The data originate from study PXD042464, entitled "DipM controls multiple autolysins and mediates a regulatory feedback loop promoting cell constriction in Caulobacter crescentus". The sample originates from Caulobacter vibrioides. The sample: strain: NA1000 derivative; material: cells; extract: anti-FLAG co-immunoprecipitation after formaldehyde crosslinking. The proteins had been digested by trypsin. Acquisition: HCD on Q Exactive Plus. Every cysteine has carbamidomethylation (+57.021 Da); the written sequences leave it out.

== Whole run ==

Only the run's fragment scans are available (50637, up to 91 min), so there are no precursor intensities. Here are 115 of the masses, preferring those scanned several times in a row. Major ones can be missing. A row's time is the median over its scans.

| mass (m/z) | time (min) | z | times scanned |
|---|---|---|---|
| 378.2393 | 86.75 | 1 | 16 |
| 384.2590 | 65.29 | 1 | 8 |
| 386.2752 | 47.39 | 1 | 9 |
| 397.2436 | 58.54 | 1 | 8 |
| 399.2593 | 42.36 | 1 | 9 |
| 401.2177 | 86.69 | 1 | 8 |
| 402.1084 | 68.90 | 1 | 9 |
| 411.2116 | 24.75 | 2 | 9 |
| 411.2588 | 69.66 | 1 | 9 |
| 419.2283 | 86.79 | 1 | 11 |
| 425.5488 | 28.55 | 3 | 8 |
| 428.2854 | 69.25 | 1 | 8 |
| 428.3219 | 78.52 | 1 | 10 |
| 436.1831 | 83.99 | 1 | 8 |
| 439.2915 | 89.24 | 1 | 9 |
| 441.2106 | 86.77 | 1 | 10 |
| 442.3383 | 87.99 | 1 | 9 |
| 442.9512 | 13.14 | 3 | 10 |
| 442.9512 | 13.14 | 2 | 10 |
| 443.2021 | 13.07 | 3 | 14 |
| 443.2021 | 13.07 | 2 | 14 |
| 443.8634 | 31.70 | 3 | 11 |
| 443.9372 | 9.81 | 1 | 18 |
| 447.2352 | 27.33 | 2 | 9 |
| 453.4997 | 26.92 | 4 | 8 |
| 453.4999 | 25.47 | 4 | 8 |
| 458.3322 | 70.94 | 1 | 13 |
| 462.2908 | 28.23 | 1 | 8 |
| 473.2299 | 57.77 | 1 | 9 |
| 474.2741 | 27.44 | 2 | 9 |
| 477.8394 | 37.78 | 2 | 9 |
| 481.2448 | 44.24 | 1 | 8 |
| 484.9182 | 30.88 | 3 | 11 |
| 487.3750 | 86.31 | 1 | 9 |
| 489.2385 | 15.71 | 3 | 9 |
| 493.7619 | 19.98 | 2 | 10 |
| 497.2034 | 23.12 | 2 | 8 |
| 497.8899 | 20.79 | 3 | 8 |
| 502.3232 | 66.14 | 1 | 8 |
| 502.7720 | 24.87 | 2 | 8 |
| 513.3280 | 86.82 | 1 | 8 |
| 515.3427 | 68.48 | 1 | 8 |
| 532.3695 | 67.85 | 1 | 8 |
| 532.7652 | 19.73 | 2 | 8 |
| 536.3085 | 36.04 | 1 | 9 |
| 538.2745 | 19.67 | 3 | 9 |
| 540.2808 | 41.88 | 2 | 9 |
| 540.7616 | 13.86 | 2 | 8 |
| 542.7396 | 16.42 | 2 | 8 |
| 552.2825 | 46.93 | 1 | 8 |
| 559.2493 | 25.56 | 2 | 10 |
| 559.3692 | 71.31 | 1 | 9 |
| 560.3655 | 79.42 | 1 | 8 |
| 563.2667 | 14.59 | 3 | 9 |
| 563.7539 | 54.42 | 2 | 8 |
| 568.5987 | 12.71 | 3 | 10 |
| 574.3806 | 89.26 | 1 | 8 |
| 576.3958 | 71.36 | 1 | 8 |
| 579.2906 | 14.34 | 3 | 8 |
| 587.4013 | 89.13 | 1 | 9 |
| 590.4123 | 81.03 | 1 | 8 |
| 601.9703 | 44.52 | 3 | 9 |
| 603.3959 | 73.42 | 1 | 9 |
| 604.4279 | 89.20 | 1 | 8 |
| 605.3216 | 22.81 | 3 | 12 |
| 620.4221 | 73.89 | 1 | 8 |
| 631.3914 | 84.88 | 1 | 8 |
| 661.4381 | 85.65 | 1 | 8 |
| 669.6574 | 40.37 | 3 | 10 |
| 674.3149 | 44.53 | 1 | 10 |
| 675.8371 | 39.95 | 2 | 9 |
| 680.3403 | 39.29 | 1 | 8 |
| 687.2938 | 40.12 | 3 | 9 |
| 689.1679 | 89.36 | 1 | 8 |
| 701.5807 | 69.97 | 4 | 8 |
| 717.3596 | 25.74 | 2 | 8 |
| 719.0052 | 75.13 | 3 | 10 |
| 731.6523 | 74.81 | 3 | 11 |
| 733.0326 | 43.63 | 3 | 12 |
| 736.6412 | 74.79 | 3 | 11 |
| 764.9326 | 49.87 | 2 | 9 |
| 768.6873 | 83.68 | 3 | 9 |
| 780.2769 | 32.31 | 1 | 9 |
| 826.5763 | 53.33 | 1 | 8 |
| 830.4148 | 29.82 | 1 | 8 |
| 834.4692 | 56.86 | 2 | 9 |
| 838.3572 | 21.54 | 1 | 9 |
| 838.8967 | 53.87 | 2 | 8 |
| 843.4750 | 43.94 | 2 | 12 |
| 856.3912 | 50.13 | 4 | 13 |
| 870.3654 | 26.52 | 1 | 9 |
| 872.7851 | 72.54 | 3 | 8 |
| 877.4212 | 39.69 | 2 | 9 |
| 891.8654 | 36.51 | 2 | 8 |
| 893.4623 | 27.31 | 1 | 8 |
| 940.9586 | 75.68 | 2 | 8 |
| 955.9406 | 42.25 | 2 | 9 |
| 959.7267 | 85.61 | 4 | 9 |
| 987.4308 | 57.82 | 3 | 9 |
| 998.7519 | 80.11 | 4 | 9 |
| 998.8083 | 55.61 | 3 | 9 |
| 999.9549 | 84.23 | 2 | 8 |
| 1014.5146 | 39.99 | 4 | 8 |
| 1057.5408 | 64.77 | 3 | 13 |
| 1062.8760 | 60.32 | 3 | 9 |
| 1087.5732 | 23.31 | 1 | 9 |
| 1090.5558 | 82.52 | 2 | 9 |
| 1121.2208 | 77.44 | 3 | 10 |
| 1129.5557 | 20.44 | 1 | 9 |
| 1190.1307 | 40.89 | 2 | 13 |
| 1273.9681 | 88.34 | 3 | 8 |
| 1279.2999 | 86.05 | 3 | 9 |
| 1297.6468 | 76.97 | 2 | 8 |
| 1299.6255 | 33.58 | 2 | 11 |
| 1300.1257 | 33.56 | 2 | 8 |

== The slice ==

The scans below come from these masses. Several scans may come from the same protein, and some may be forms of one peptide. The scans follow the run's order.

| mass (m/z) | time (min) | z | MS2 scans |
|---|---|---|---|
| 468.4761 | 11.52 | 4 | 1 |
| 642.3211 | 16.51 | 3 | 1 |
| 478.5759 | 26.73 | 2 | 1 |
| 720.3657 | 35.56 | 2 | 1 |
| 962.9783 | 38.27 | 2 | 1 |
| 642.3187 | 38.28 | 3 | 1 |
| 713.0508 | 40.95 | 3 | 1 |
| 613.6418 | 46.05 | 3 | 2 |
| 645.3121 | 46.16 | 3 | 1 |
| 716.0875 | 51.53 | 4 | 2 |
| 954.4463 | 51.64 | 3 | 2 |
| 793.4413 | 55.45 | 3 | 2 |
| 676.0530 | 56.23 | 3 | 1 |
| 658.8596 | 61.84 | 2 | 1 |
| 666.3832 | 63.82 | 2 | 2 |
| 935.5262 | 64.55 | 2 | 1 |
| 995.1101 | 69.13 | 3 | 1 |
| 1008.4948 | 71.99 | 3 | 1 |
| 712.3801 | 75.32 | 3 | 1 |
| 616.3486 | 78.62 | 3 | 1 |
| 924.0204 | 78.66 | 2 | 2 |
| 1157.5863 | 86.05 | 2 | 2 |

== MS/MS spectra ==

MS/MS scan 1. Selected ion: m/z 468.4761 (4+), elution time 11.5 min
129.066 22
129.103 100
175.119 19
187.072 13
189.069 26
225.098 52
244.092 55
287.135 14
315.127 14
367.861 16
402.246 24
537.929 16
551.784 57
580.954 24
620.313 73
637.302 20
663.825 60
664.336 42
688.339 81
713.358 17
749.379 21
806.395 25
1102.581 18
Peak assignments:
175.119,y1 +R
402.246,y3 +QV
688.339,y6 +GND
551.784,y11(2+)
620.313,y12(2+) +H
663.825,y13(2+) +S
713.358,y14(2+) +V
806.395,y16(2+) +DA
537.929,y16(3+)
189.069,b2 +MG
129.066,internal-GA
187.072,internal-AD
225.098,internal-SH
244.092,internal-DQ
287.135,internal-GATG
Suggested sequence: MGADAVSHGATGKGNDQVR 99%
From: Argininosuccinate synthase (argG, B8GXL9)

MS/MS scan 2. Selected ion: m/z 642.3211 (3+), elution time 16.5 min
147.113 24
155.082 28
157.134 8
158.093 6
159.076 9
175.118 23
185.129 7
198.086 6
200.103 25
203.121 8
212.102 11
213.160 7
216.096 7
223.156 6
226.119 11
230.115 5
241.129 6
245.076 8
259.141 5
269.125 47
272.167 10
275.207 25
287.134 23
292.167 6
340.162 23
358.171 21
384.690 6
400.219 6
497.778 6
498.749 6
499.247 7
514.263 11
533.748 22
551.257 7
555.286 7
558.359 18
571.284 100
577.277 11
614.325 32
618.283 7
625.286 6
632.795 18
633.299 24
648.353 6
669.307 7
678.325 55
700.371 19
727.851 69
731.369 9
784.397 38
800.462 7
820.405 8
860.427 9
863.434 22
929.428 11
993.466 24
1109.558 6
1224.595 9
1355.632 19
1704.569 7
Peak assignments:
147.113,y1 +K
275.207,y2 +K
558.359,y5 +PSV
800.462,y7 +QN
497.778,y9(2+) +GH
1109.558,y10 +D
555.286,y10(2+)
1224.595,y11 +D
1355.632,y12 +M
678.325,y12(2+)
727.851,y13(2+) +V
784.397,y14(2+) +I
863.434,y16(2+) +SA
200.103,b3 +AGA
287.134,b4 +S
358.171,b5 +A
269.125,b4-H2O
340.162,b5-H2O
618.283,b13-H2O(2+)
259.141,a4
157.134,internal-AI-CO
159.076,internal-AS
185.129,internal-AI
198.086,internal-GAS-H2O
212.102,internal-NP
213.160,internal-IV
216.096,internal-GAS
230.115,internal-ASA
Suggested sequence: AGASAIVMDDGHQNPSVKK 99%
From: Tetraacyldisaccharide 4'-kinase (lpxK, B8GYH3)

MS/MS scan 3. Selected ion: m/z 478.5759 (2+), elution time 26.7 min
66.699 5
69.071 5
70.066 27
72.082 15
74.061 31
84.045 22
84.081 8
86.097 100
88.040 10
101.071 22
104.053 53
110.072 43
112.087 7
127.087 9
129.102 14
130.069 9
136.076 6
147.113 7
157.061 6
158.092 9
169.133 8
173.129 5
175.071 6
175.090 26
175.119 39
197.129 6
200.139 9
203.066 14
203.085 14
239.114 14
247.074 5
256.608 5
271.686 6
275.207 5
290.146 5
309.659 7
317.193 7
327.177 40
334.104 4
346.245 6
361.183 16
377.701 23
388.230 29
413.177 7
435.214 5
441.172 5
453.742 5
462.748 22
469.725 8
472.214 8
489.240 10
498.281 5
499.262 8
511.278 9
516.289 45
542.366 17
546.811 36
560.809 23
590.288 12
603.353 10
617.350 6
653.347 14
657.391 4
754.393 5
Peak assignments: none
Suggested sequence: no confident match

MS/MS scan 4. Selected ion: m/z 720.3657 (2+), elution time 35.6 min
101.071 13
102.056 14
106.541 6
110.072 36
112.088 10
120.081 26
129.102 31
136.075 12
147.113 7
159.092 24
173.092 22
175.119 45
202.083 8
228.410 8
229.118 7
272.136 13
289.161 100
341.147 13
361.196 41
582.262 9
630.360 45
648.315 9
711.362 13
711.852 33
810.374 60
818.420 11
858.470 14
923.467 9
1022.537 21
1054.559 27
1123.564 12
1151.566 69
Peak assignments:
175.119,y1 +R
289.161,y2 +N
630.360,y5 +LVE
858.470,y7 +LD
582.262,b6
810.374,b8 +LD
923.467,b9 +L
1022.537,b10 +V
1151.566,b11 +E
272.136,y2-NH3
1054.559,y9-NH3
711.362,p-H2O(2+)
711.852,p-NH3(2+)
229.118,internal-LD
102.056,immonium E
112.088,immonium R-NH3
Suggested sequence: DN[Ammonia-loss]GVGRLDLVENR 70%; else none of these 30%
From: Argininosuccinate synthase (argG, B8GXL9), if the peptide is right

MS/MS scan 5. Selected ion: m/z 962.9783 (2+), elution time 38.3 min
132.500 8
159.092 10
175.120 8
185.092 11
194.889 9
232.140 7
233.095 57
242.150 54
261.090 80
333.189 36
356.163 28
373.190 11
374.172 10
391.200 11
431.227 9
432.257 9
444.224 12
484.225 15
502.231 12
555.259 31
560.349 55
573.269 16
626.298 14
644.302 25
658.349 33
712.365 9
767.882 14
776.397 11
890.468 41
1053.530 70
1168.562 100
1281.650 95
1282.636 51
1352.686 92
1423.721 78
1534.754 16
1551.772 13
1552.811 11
Peak assignments:
175.120,y1 +R
232.140,y2 +G
333.189,y3 +T
432.257,y4 +V
560.349,y5 +K
890.468,y8 +SQD
1053.530,y9 +Y
1168.562,y10 +D
1281.650,y11 +I
1352.686,y12 +A
1423.721,y13 +A
712.365,y13(2+)
1551.772,y14 +Q
776.397,y14(2+)
261.090,b2 +EM
374.172,b3 +L
502.231,b4 +Q
573.269,b5 +A
644.302,b6 +A
658.349,y6-NH3
1534.754,y14-NH3
767.882,y14-NH3(2+)
356.163,b3-H2O
484.225,b4-H2O
555.259,b5-H2O
626.298,b6-H2O
233.095,a2
242.150,internal-LQ
373.190,internal-MLQ
Suggested sequence: EMLQAAIDYSQDKVTGR 99%
From: Argininosuccinate synthase (argG, B8GXL9)

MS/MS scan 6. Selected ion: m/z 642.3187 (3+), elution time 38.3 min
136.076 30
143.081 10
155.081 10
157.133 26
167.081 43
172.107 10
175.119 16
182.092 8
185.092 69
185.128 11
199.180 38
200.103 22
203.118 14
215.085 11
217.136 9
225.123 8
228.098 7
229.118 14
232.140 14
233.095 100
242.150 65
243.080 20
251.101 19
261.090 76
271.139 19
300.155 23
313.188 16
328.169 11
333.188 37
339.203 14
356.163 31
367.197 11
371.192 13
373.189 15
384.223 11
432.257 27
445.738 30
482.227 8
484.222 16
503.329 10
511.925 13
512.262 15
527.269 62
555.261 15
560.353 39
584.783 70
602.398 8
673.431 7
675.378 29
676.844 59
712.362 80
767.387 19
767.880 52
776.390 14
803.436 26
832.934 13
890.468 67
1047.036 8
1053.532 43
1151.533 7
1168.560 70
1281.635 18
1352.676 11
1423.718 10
Same neutral mass as scan 5, in a different charge state and at about the same time. Recurring here: that scan's y8, y9, y10, y11, y12, y13, y13(2+) and y14(2+).
Peak assignments:
175.119,y1 +R
232.140,y2 +G
333.188,y3 +T
432.257,y4 +V
560.353,y5 +K
675.378,y6 +D
803.436,y7 +Q
890.468,y8 +S
445.738,y8(2+)
1053.532,y9 +Y
527.269,y9(2+)
1168.560,y10 +D
584.783,y10(2+)
1281.635,y11 +I
1352.676,y12 +A
676.844,y12(2+)
1423.718,y13 +A
712.362,y13(2+)
776.390,y14(2+) +Q
832.934,y15(2+) +L
261.090,b2 +EM
1151.533,y10-NH3
767.387,y14-H2O(2+)
767.880,y14-NH3(2+)
243.080,b2-H2O
356.163,b3-H2O
484.222,b4-H2O
555.261,b5-H2O
233.095,a2
143.081,internal-AA
157.133,internal-AI-CO
172.107,internal-QA-CO
185.128,internal-AI
200.103,internal-QA
229.118,internal-ID
242.150,internal-LQ
251.101,internal-YS
271.139,internal-QAA
300.155,internal-AID
313.188,internal-LQA
371.192,internal-AAID
373.189,internal-MLQ
384.223,internal-LQAA
136.076,immonium Y
Suggested sequence: EMLQAAIDYSQDKVTGR 99%
From: Argininosuccinate synthase (argG, B8GXL9)

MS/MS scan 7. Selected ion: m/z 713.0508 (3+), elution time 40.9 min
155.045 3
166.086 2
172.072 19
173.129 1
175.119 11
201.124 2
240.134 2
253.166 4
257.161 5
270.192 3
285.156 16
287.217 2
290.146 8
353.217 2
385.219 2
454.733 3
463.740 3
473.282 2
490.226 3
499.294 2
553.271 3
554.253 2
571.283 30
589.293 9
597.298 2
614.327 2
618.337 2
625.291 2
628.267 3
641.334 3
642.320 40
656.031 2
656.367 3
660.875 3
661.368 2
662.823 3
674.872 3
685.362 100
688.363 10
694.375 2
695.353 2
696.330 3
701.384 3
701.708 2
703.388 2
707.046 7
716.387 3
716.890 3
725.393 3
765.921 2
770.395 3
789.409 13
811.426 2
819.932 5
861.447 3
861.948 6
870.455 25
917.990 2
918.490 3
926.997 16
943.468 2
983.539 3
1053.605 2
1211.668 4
Peak assignments:
175.119,y1 +R
290.146,y2 +D
490.226,y4 +AE
589.293,y5 +V
688.363,y6 +V
789.409,y7 +T
463.740,y8(2+) +H
770.395,y14(2+)
819.932,y15(2+) +V
870.455,y16(2+) +T
926.997,y17(2+) +L
618.337,y17(3+)
983.539,y18(2+) +L
656.031,y18(3+)
172.072,b2 +GN
285.156,b3 +L
1053.605,b10
1211.668,b12 +GT
674.872,b13(2+) +H
725.393,b14(2+) +T
571.283,y5-H2O
454.733,y8-H2O(2+)
861.447,y16-H2O(2+)
861.948,y16-NH3(2+)
917.990,y17-H2O(2+)
918.490,y17-NH3(2+)
155.045,b2-NH3
716.387,b14-H2O(2+)
765.921,b15-H2O(2+)
257.161,a3
707.046,p-H2O(3+)
173.129,internal-TV-CO
201.124,internal-TV
270.192,internal-LR
656.367,y18(3+)+i
716.890,b14-H2O(2+)+i
Suggested sequence: GNLLTVLRGEGTHTVVAEDR 99%
From: Uridylate kinase (pyrH, Q9A705)

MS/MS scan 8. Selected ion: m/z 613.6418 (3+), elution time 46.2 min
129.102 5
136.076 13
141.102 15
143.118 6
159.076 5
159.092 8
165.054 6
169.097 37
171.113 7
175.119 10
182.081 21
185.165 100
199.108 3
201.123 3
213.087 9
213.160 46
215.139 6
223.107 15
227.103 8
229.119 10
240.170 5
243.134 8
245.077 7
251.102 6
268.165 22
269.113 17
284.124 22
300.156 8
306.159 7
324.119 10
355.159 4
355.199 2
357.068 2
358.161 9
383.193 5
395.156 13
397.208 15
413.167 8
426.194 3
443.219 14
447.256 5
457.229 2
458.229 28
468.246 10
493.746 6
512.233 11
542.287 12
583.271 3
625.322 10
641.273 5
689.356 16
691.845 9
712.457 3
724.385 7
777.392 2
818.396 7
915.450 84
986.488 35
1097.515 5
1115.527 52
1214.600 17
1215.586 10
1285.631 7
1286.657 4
Peak assignments:
175.119,y1 +R
306.159,y2 +M
443.219,y3 +H
542.287,y4 +V
689.356,y5 +F
818.396,y6 +E
915.450,y7 +P
458.229,y7(2+)
986.488,y8 +A
493.746,y8(2+)
1115.527,y9 +E
1214.600,y10 +V
1285.631,y11 +A
691.845,y12(2+) +P
213.160,b2 +VL
457.229,b4 +ED
625.322,b6 +PA
724.385,b7 +V
426.194,y3-NH3
1097.515,y9-H2O
185.165,a2
141.102,internal-PA-CO
143.118,internal-AV-CO
169.097,internal-PA
171.113,internal-AV
199.108,internal-PE-CO
201.123,internal-VE-CO
213.087,internal-DP
215.139,internal-LE-CO
227.103,internal-PE
229.119,internal-VE
243.134,internal-LE
245.077,internal-ED
268.165,internal-PAV
284.124,internal-DPA
300.156,internal-AVE
358.161,internal-LED
383.193,internal-DPAV
397.208,internal-PAVE
413.167,internal-EDPA
468.246,internal-PAVEA
Suggested sequence: VLEDPAVEAPEFVHMR 99%
From: Argininosuccinate synthase (argG, B8GXL9)

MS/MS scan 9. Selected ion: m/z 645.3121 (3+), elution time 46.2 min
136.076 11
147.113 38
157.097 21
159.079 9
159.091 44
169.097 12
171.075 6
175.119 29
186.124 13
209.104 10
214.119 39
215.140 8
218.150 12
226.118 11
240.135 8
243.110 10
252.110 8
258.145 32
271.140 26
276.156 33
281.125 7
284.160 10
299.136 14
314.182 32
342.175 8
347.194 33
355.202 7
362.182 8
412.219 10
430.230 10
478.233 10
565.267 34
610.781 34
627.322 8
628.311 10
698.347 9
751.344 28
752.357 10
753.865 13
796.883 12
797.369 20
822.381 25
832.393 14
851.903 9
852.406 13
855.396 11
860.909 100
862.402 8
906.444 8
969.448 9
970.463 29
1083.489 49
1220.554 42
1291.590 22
Peak assignments:
147.113,y1 +K
276.156,y2 +E
347.194,y3 +A
478.233,y4 +M
565.267,y5 +S
751.344,y6 +W
822.381,y7 +A
969.448,y8 +F
1083.489,y9 +N
1220.554,y10 +H
610.781,y10(2+)
1291.590,y11 +A
796.883,y14(2+) +STL
832.393,y15(2+) +A
860.909,y16(2+) +G
214.119,b3 +GGV
271.140,b4 +G
342.175,b5 +A
258.145,y2-H2O
851.903,y16-H2O(2+)
852.406,y16-NH3(2+)
186.124,a3
314.182,a5
157.097,internal-GV
209.104,internal-AH
215.140,internal-TL
252.110,internal-HN
159.091,immonium W
Suggested sequence: GGVGASTLAHNFAWSMAEK 99%
From: Pilus assembly ATPase CpaE (cpaE, A0A0H3CAK9)

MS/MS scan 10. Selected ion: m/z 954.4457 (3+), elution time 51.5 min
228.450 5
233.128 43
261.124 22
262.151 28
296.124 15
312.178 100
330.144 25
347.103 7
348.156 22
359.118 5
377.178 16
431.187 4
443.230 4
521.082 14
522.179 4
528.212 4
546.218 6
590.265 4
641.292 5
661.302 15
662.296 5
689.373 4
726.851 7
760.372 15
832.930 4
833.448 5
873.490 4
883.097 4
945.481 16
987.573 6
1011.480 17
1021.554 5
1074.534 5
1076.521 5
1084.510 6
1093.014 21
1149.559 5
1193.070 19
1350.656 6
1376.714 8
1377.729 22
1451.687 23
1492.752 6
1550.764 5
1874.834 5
Peak assignments:
312.178,y2 +HR
590.265,y4 +YD
661.302,y5 +A
760.372,y6 +V
945.481,y8 +GK
1074.534,y9 +E
1350.656,y11 +FE
1451.687,y12 +T
1550.764,y13 +V
1011.480,y17(2+)
1093.014,y18(2+) +Y
1149.559,y19(2+) +L
1193.070,y20(2+) +S
1084.510,y18-NH3(2+)
296.124,b3-H2O
546.218,b5-H2O
233.128,internal-PY-CO
261.124,internal-PY
330.144,internal-SPY-H2O
348.156,internal-SPY
359.118,internal-DQD
522.179,internal-YDQD
Suggested sequence: ESPYSLYDQDLVTFEEGKVAYDHR 99%
From: Argininosuccinate synthase (argG, B8GXL9)

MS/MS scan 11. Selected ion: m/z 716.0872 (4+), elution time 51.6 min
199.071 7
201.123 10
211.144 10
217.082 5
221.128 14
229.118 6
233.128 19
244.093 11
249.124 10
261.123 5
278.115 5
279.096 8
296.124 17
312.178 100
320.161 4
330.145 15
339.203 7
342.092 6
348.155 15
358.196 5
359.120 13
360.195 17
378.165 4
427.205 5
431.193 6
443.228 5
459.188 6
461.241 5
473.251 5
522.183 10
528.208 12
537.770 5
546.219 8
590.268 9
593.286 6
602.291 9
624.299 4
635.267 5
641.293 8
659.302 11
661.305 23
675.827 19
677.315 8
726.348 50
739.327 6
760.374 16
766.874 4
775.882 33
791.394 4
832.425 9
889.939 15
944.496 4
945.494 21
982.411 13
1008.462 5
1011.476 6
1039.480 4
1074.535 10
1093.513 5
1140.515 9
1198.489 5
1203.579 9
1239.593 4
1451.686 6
The same neutral mass as scan 10, at another charge and at about the same time. The peaks in common include that scan's y2, y4, y5, y6, y8, y9, y12 and y17(2+).
Peak assignments:
312.178,y2 +HR
427.205,y3 +D
590.268,y4 +Y
661.305,y5 +A
760.374,y6 +V
945.494,y8 +GK
473.251,y8(2+)
1074.535,y9 +E
537.770,y9(2+)
1203.579,y10 +E
602.291,y10(2+)
675.827,y11(2+) +F
1451.686,y12 +T
726.348,y12(2+)
775.882,y13(2+) +V
832.425,y14(2+) +L
889.939,y15(2+) +D
1011.476,y17(2+) +DQ
217.082,b2 +ES
677.315,b6
1198.489,b10
593.286,y10-H2O(2+)
766.874,y13-H2O(2+)
199.071,b2-H2O
296.124,b3-H2O
459.188,b4-H2O
546.219,b5-H2O
659.302,b6-H2O
201.123,internal-SL
221.128,internal-TF-CO
229.118,internal-DL
233.128,internal-PY-CO
244.093,internal-DQ
249.124,internal-TF
261.123,internal-PY
279.096,internal-YD
330.145,internal-SPY-H2O
348.155,internal-SPY
359.120,internal-DQD
378.165,internal-TFE
461.241,internal-PYSL
522.183,internal-YDQD
624.299,internal-PYSLY
739.327,internal-PYSLYD
Suggested sequence: ESPYSLYDQDLVTFEEGKVAYDHR 99%
From: Argininosuccinate synthase (argG, B8GXL9)

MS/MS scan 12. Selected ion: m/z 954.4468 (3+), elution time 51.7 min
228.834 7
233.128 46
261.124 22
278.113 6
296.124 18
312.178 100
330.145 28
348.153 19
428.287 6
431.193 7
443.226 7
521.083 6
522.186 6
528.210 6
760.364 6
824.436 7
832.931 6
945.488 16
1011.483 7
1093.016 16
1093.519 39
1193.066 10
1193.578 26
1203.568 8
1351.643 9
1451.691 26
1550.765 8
Same neutral mass as scan 11, at another charge and at about the same time. Recurring here: scan 11's y2, y6, y8, y10, y12 and y17(2+).
Peak assignments:
312.178,y2 +HR
760.364,y6
945.488,y8 +GK
1203.568,y10 +EE
1451.691,y12 +TF
1550.765,y13 +V
1011.483,y17(2+)
1093.016,y18(2+) +Y
1193.066,y20(2+) +SL
296.124,b3-H2O
233.128,internal-PY-CO
261.124,internal-PY
330.145,internal-SPY-H2O
348.153,internal-SPY
522.186,internal-YDQD
1093.519,y18(2+)+i
1193.578,y20(2+)+i
Suggested sequence: ESPYSLYDQDLVTFEEGKVAYDHR 90%
From: Argininosuccinate synthase (argG, B8GXL9)

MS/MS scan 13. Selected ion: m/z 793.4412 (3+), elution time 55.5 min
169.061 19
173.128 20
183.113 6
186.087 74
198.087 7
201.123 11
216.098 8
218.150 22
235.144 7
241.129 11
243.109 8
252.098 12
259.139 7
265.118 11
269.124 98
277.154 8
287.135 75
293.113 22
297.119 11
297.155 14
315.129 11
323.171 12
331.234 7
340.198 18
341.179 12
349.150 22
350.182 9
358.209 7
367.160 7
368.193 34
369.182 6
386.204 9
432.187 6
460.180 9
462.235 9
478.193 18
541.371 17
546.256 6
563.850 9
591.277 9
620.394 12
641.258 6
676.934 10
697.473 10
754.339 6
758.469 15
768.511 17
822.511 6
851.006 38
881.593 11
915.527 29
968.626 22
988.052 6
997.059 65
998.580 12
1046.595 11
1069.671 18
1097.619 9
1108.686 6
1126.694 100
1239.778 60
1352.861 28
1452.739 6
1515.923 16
Peak assignments:
218.150,y2 +AK
331.234,y3 +I
541.371,y5 +PL
697.473,y6 +R
768.511,y7 +A
881.593,y8 +I
968.626,y9 +S
1069.671,y10 +T
1126.694,y11 +G
563.850,y11(2+)
1239.778,y12 +L
620.394,y12(2+)
1352.861,y13 +L
676.934,y13(2+)
1515.923,y14 +Y
758.469,y14(2+)
851.006,y16(2+) +GQ
915.527,y17(2+) +E
997.059,y18(2+) +Y
1046.595,y19(2+) +V
186.087,b2 +AN
287.135,b3 +T
386.204,b4 +V
201.123,y2-NH3
1108.686,y11-H2O
988.052,y18-H2O(2+)
169.061,b2-NH3
269.124,b3-H2O
368.193,b4-H2O
259.139,a3
358.209,a4
198.087,internal-NT-H2O
216.098,internal-NT
265.118,internal-YE-CO
277.154,internal-YL
293.113,internal-YE
297.119,internal-EGQ-H2O
315.129,internal-EGQ
349.150,internal-GQY
462.235,internal-GQYL
478.193,internal-YEGQ
Suggested sequence: ANTVYEGQYLLGTSIARPLIAK 99%
From: Argininosuccinate synthase (argG, B8GXL9)

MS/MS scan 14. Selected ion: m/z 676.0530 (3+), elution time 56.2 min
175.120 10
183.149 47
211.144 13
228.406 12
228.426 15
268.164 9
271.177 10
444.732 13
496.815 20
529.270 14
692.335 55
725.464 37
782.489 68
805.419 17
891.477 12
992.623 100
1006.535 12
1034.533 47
Peak assignments:
175.120,y1 +R
725.464,y6
782.489,y7 +G
992.623,y9 +PL
496.815,y9(2+)
529.270,b5
692.335,b6 +Y
805.419,b7 +L
1034.533,b9 +TQ
271.177,y2-NH3
444.732,b8-H2O(2+)
1006.535,a9
183.149,internal-PL-CO
211.144,internal-PL
268.164,internal-PLG
Suggested sequence: RGVSEYLTQPLGPLQVIR 90%
From: Pilus assembly ATPase CpaE (cpaE, A0A0H3CAK9)

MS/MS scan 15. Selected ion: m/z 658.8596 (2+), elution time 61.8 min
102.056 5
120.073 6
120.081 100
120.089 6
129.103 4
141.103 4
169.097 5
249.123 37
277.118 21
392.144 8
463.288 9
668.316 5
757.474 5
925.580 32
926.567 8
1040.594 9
Peak assignments:
757.474,y7
463.288,y9(2+) +PA
1040.594,y10 +D
277.118,b2 +FE
392.144,b3 +D
129.103,y1-H2O
249.123,a2
141.103,internal-PA-CO
169.097,internal-PA
102.056,immonium E
120.081,immonium F
Suggested sequence: FEDPAALEALLK 90%
From: Tetraacyldisaccharide 4'-kinase (lpxK, B8GYH3)

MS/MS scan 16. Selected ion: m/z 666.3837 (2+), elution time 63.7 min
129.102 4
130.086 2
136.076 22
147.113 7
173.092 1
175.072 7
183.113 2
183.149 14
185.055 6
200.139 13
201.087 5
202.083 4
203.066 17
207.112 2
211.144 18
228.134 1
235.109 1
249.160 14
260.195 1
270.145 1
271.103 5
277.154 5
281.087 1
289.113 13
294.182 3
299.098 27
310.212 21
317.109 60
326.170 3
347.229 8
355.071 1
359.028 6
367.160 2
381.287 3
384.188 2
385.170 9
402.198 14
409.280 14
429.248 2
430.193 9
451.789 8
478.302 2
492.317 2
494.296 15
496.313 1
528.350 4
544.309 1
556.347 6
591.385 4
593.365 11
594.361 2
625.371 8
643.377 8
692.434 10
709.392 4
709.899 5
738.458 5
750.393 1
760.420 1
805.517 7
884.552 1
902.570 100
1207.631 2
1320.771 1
Peak assignments:
147.113,y1 +K
260.195,y2 +I
347.229,y3 +S
494.296,y4 +F
593.365,y5 +V
692.434,y6 +V
805.517,y7 +I
902.570,y8 +P
451.789,y8(2+)
203.066,b2 +DS
317.109,b3 +N
430.193,b4 +I
129.102,y1-H2O
130.086,y1-NH3
884.552,y8-H2O
556.347,y10-H2O(2+)
185.055,b2-H2O
299.098,b3-H2O
175.072,a2
289.113,a3
402.198,a4
183.149,internal-IP-CO
200.139,internal-NI-CO
202.083,internal-SN
207.112,internal-FS-CO
211.144,internal-IP
228.134,internal-NI
235.109,internal-FS
310.212,internal-PIV
409.280,internal-PIVV
643.377,internal-PIVVFS
Suggested sequence: DSNIPIVVFSIK 99%
From: Uridylate kinase (pyrH, Q9A705)

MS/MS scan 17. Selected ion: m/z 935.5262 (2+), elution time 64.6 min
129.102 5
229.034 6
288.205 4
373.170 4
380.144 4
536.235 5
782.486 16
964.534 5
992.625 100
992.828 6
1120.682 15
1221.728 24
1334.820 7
Relative to scan 14, the neutral mass is about 156.10 Da lighter. Recurring here: scan 14's y7 and y9. Moved by the same mass: that scan's b5 to 373.170 (b4 here), b6 to 536.235 (b5 here).
Peak assignments:
288.205,y2 +IR
782.486,y7
992.625,y9 +PL
1120.682,y10 +Q
1221.728,y11 +T
1334.820,y12 +L
373.170,b4
536.235,b5 +Y
129.102,a2
380.144,internal-SEY
Suggested sequence: GVSEYLTQPLGPLQVIR 90%
From: Pilus assembly ATPase CpaE (cpaE, A0A0H3CAK9)

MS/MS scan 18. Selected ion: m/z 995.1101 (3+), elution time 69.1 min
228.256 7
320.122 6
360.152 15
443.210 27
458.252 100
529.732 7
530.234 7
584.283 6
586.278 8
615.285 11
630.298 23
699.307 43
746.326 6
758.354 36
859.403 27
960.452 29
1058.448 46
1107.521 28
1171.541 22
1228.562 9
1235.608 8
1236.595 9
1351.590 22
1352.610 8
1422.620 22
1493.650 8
Peak assignments:
458.252,y3 +PWR
630.298,y5 +GD
758.354,y7 +GA
859.403,y8 +T
960.452,y9 +T
1107.521,y10 +F
1351.590,y12 +DE
1422.620,y13 +A
1493.650,y14 +A
584.283,b5
699.307,b6 +D
1058.448,b9 +PFD
529.732,b9(2+)
1171.541,b10 +L
586.278,b10(2+)
1228.562,b11 +G
320.122,internal-GFD
360.152,internal-DPF
530.234,b9(2+)+i
Suggested sequence: RPTDNDPFDLGFDAADEFTTGAGDPWR 99%
From: Pilus assembly ATPase CpaE (cpaE, A0A0H3CAK9)

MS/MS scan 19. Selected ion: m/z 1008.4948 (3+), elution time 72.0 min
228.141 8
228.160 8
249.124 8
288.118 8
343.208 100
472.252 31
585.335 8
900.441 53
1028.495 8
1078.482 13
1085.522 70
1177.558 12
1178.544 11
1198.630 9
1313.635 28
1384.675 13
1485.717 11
Peak assignments:
343.208,y3 +PAR
472.252,y4 +E
585.335,y5 +I
900.441,y8 +GEE
1028.495,y9 +Q
1085.522,y10 +G
1313.635,y12 +DL
1384.675,y13 +A
1485.717,y14 +T
1078.482,b9
1177.558,b10 +V
249.124,internal-TF
288.118,internal-TAD
Suggested sequence: WLQTEYGAEVITFTADLGQGEEIEPAR 90%
From: Argininosuccinate synthase (argG, B8GXL9)

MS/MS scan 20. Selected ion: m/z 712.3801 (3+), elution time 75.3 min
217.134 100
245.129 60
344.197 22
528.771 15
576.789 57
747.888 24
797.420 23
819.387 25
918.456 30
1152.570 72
Peak assignments:
819.387,y6
918.456,y7 +V
1152.570,y9 +PH
576.789,y9(2+)
245.129,y2-NH3
344.197,internal-PFV
Suggested sequence: GAAPFVVLDLPHVWNAWSR 60%; else none of these 40%
From: Pilus assembly ATPase CpaE (cpaE, A0A0H3CAK9), if the peptide is right

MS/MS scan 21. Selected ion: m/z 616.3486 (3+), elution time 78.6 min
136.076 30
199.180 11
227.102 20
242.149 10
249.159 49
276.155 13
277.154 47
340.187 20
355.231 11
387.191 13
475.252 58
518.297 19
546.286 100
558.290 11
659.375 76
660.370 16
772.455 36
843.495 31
Peak assignments:
276.155,y2 +EK
475.252,y4 +AQ
546.286,y5 +A
659.375,y6 +L
772.455,y7 +L
843.495,y8 +A
277.154,b2 +YI
518.297,b4 +LQ
387.191,y3-NH3
249.159,a2
227.102,internal-PE
242.149,internal-LQ
340.187,internal-PEI
355.231,internal-ILQ
558.290,internal-PEIFA
136.076,immonium Y
Suggested sequence: YILQPEIFALLAAQEK 99%
From: UTP--glucose-1-phosphate uridylyltransferase (CCNA_03752, A0A0H3CCD6)

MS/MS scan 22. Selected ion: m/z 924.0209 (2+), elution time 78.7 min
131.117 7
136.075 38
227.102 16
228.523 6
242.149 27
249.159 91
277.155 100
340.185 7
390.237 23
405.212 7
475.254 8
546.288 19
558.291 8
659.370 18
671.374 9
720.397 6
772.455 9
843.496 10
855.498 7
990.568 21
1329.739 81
Same neutral mass as scan 21, at another charge and at about the same time. Recurring here: that scan's b2, y4, y5, y6, y7 and y8.
Peak assignments:
475.254,y4
546.288,y5 +A
659.370,y6 +L
772.455,y7 +L
843.496,y8 +A
990.568,y9 +F
1329.739,y12 +PEI
277.155,b2 +YI
390.237,b3 +L
720.397,y13-H2O(2+)
249.159,a2
227.102,internal-PE
242.149,internal-LQ
340.185,internal-PEI
558.291,internal-PEIFA
671.374,internal-PEIFAL
136.075,immonium Y
Suggested sequence: YILQPEIFALLAAQEK 99%
From: UTP--glucose-1-phosphate uridylyltransferase (CCNA_03752, A0A0H3CCD6)

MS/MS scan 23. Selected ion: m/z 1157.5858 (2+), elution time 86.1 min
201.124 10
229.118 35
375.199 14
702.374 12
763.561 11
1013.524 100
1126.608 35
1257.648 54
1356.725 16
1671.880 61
Peak assignments:
375.199,y3 +AER
702.374,y6 +IVD
1013.524,y9 +PDV
1126.608,y10 +L
1257.648,y11 +M
1356.725,y12 +V
1671.880,y15 +PFA
229.118,b2 +DI
201.124,a2
Suggested sequence: DIIGDEPFAVMLPDVIVDAER 90%
From: UTP--glucose-1-phosphate uridylyltransferase (CCNA_03752, A0A0H3CCD6)

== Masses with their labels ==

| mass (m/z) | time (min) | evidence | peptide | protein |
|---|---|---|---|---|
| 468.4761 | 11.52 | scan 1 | MGADAVSHGATGKGNDQVR | argG |
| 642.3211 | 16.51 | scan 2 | AGASAIVMDDGHQNPSVKK | lpxK |
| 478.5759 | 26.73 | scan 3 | no label | - |
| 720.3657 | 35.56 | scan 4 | DN[Ammonia-loss]GVGRLDLVENR (uncertain) | argG, if the peptide is right |
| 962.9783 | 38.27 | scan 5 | EMLQAAIDYSQDKVTGR | argG |
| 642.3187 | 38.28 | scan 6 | EMLQAAIDYSQDKVTGR | argG |
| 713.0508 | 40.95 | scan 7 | GNLLTVLRGEGTHTVVAEDR | pyrH |
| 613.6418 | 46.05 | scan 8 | VLEDPAVEAPEFVHMR | argG |
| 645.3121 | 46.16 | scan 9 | GGVGASTLAHNFAWSMAEK | cpaE |
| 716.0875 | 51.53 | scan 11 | ESPYSLYDQDLVTFEEGKVAYDHR | argG |
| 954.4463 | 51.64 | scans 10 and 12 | ESPYSLYDQDLVTFEEGKVAYDHR | argG |
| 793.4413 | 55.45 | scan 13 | ANTVYEGQYLLGTSIARPLIAK | argG |
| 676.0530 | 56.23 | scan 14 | RGVSEYLTQPLGPLQVIR | cpaE |
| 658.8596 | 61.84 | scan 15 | FEDPAALEALLK | lpxK |
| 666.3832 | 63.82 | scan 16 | DSNIPIVVFSIK | pyrH |
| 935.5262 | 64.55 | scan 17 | GVSEYLTQPLGPLQVIR | cpaE |
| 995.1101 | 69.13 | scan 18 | RPTDNDPFDLGFDAADEFTTGAGDPWR | cpaE |
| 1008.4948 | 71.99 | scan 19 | WLQTEYGAEVITFTADLGQGEEIEPAR | argG |
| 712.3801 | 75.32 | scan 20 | GAAPFVVLDLPHVWNAWSR (uncertain) | cpaE, if the peptide is right |
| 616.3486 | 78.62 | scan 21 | YILQPEIFALLAAQEK | UTP--glucose-1-phosphate uridylyltransferase (A0A0H3CCD6) |
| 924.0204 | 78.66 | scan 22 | YILQPEIFALLAAQEK | UTP--glucose-1-phosphate uridylyltransferase (A0A0H3CCD6) |
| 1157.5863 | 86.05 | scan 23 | DIIGDEPFAVMLPDVIVDAER | UTP--glucose-1-phosphate uridylyltransferase (A0A0H3CCD6) |

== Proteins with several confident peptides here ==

- Scans 1, 5, 6, 8, 10, 11, 12, 13 and 19: 6 peptides of Argininosuccinate synthase (argG, B8GXL9). These scans cover residues 25-51, 84-105, 114-132, 197-212, 330-346 and 362-385 of its 408 residues. Scan 4 may belong here too.
- Scans 2 and 15: 2 peptides of Tetraacyldisaccharide 4'-kinase (lpxK, B8GYH3). These scans cover residues 138-156 and 320-331 of its 335 residues.
- Scans 7 and 16: 2 peptides of Uridylate kinase (pyrH, Q9A705). These scans cover residues 211-222 and 225-244 of its 246 residues.
- Scans 9, 14, 17 and 18: 4 peptides of Pilus assembly ATPase CpaE (cpaE, A0A0H3CAK9). These scans cover residues 2-28, 225-242 and 267-285 of its 517 residues. Scan 20 may belong here too.
- Scans 21, 22 and 23: 2 peptides of UTP--glucose-1-phosphate uridylyltransferase (CCNA_03752, A0A0H3CCD6). These scans cover residues 127-147 and 216-231 of its 298 residues.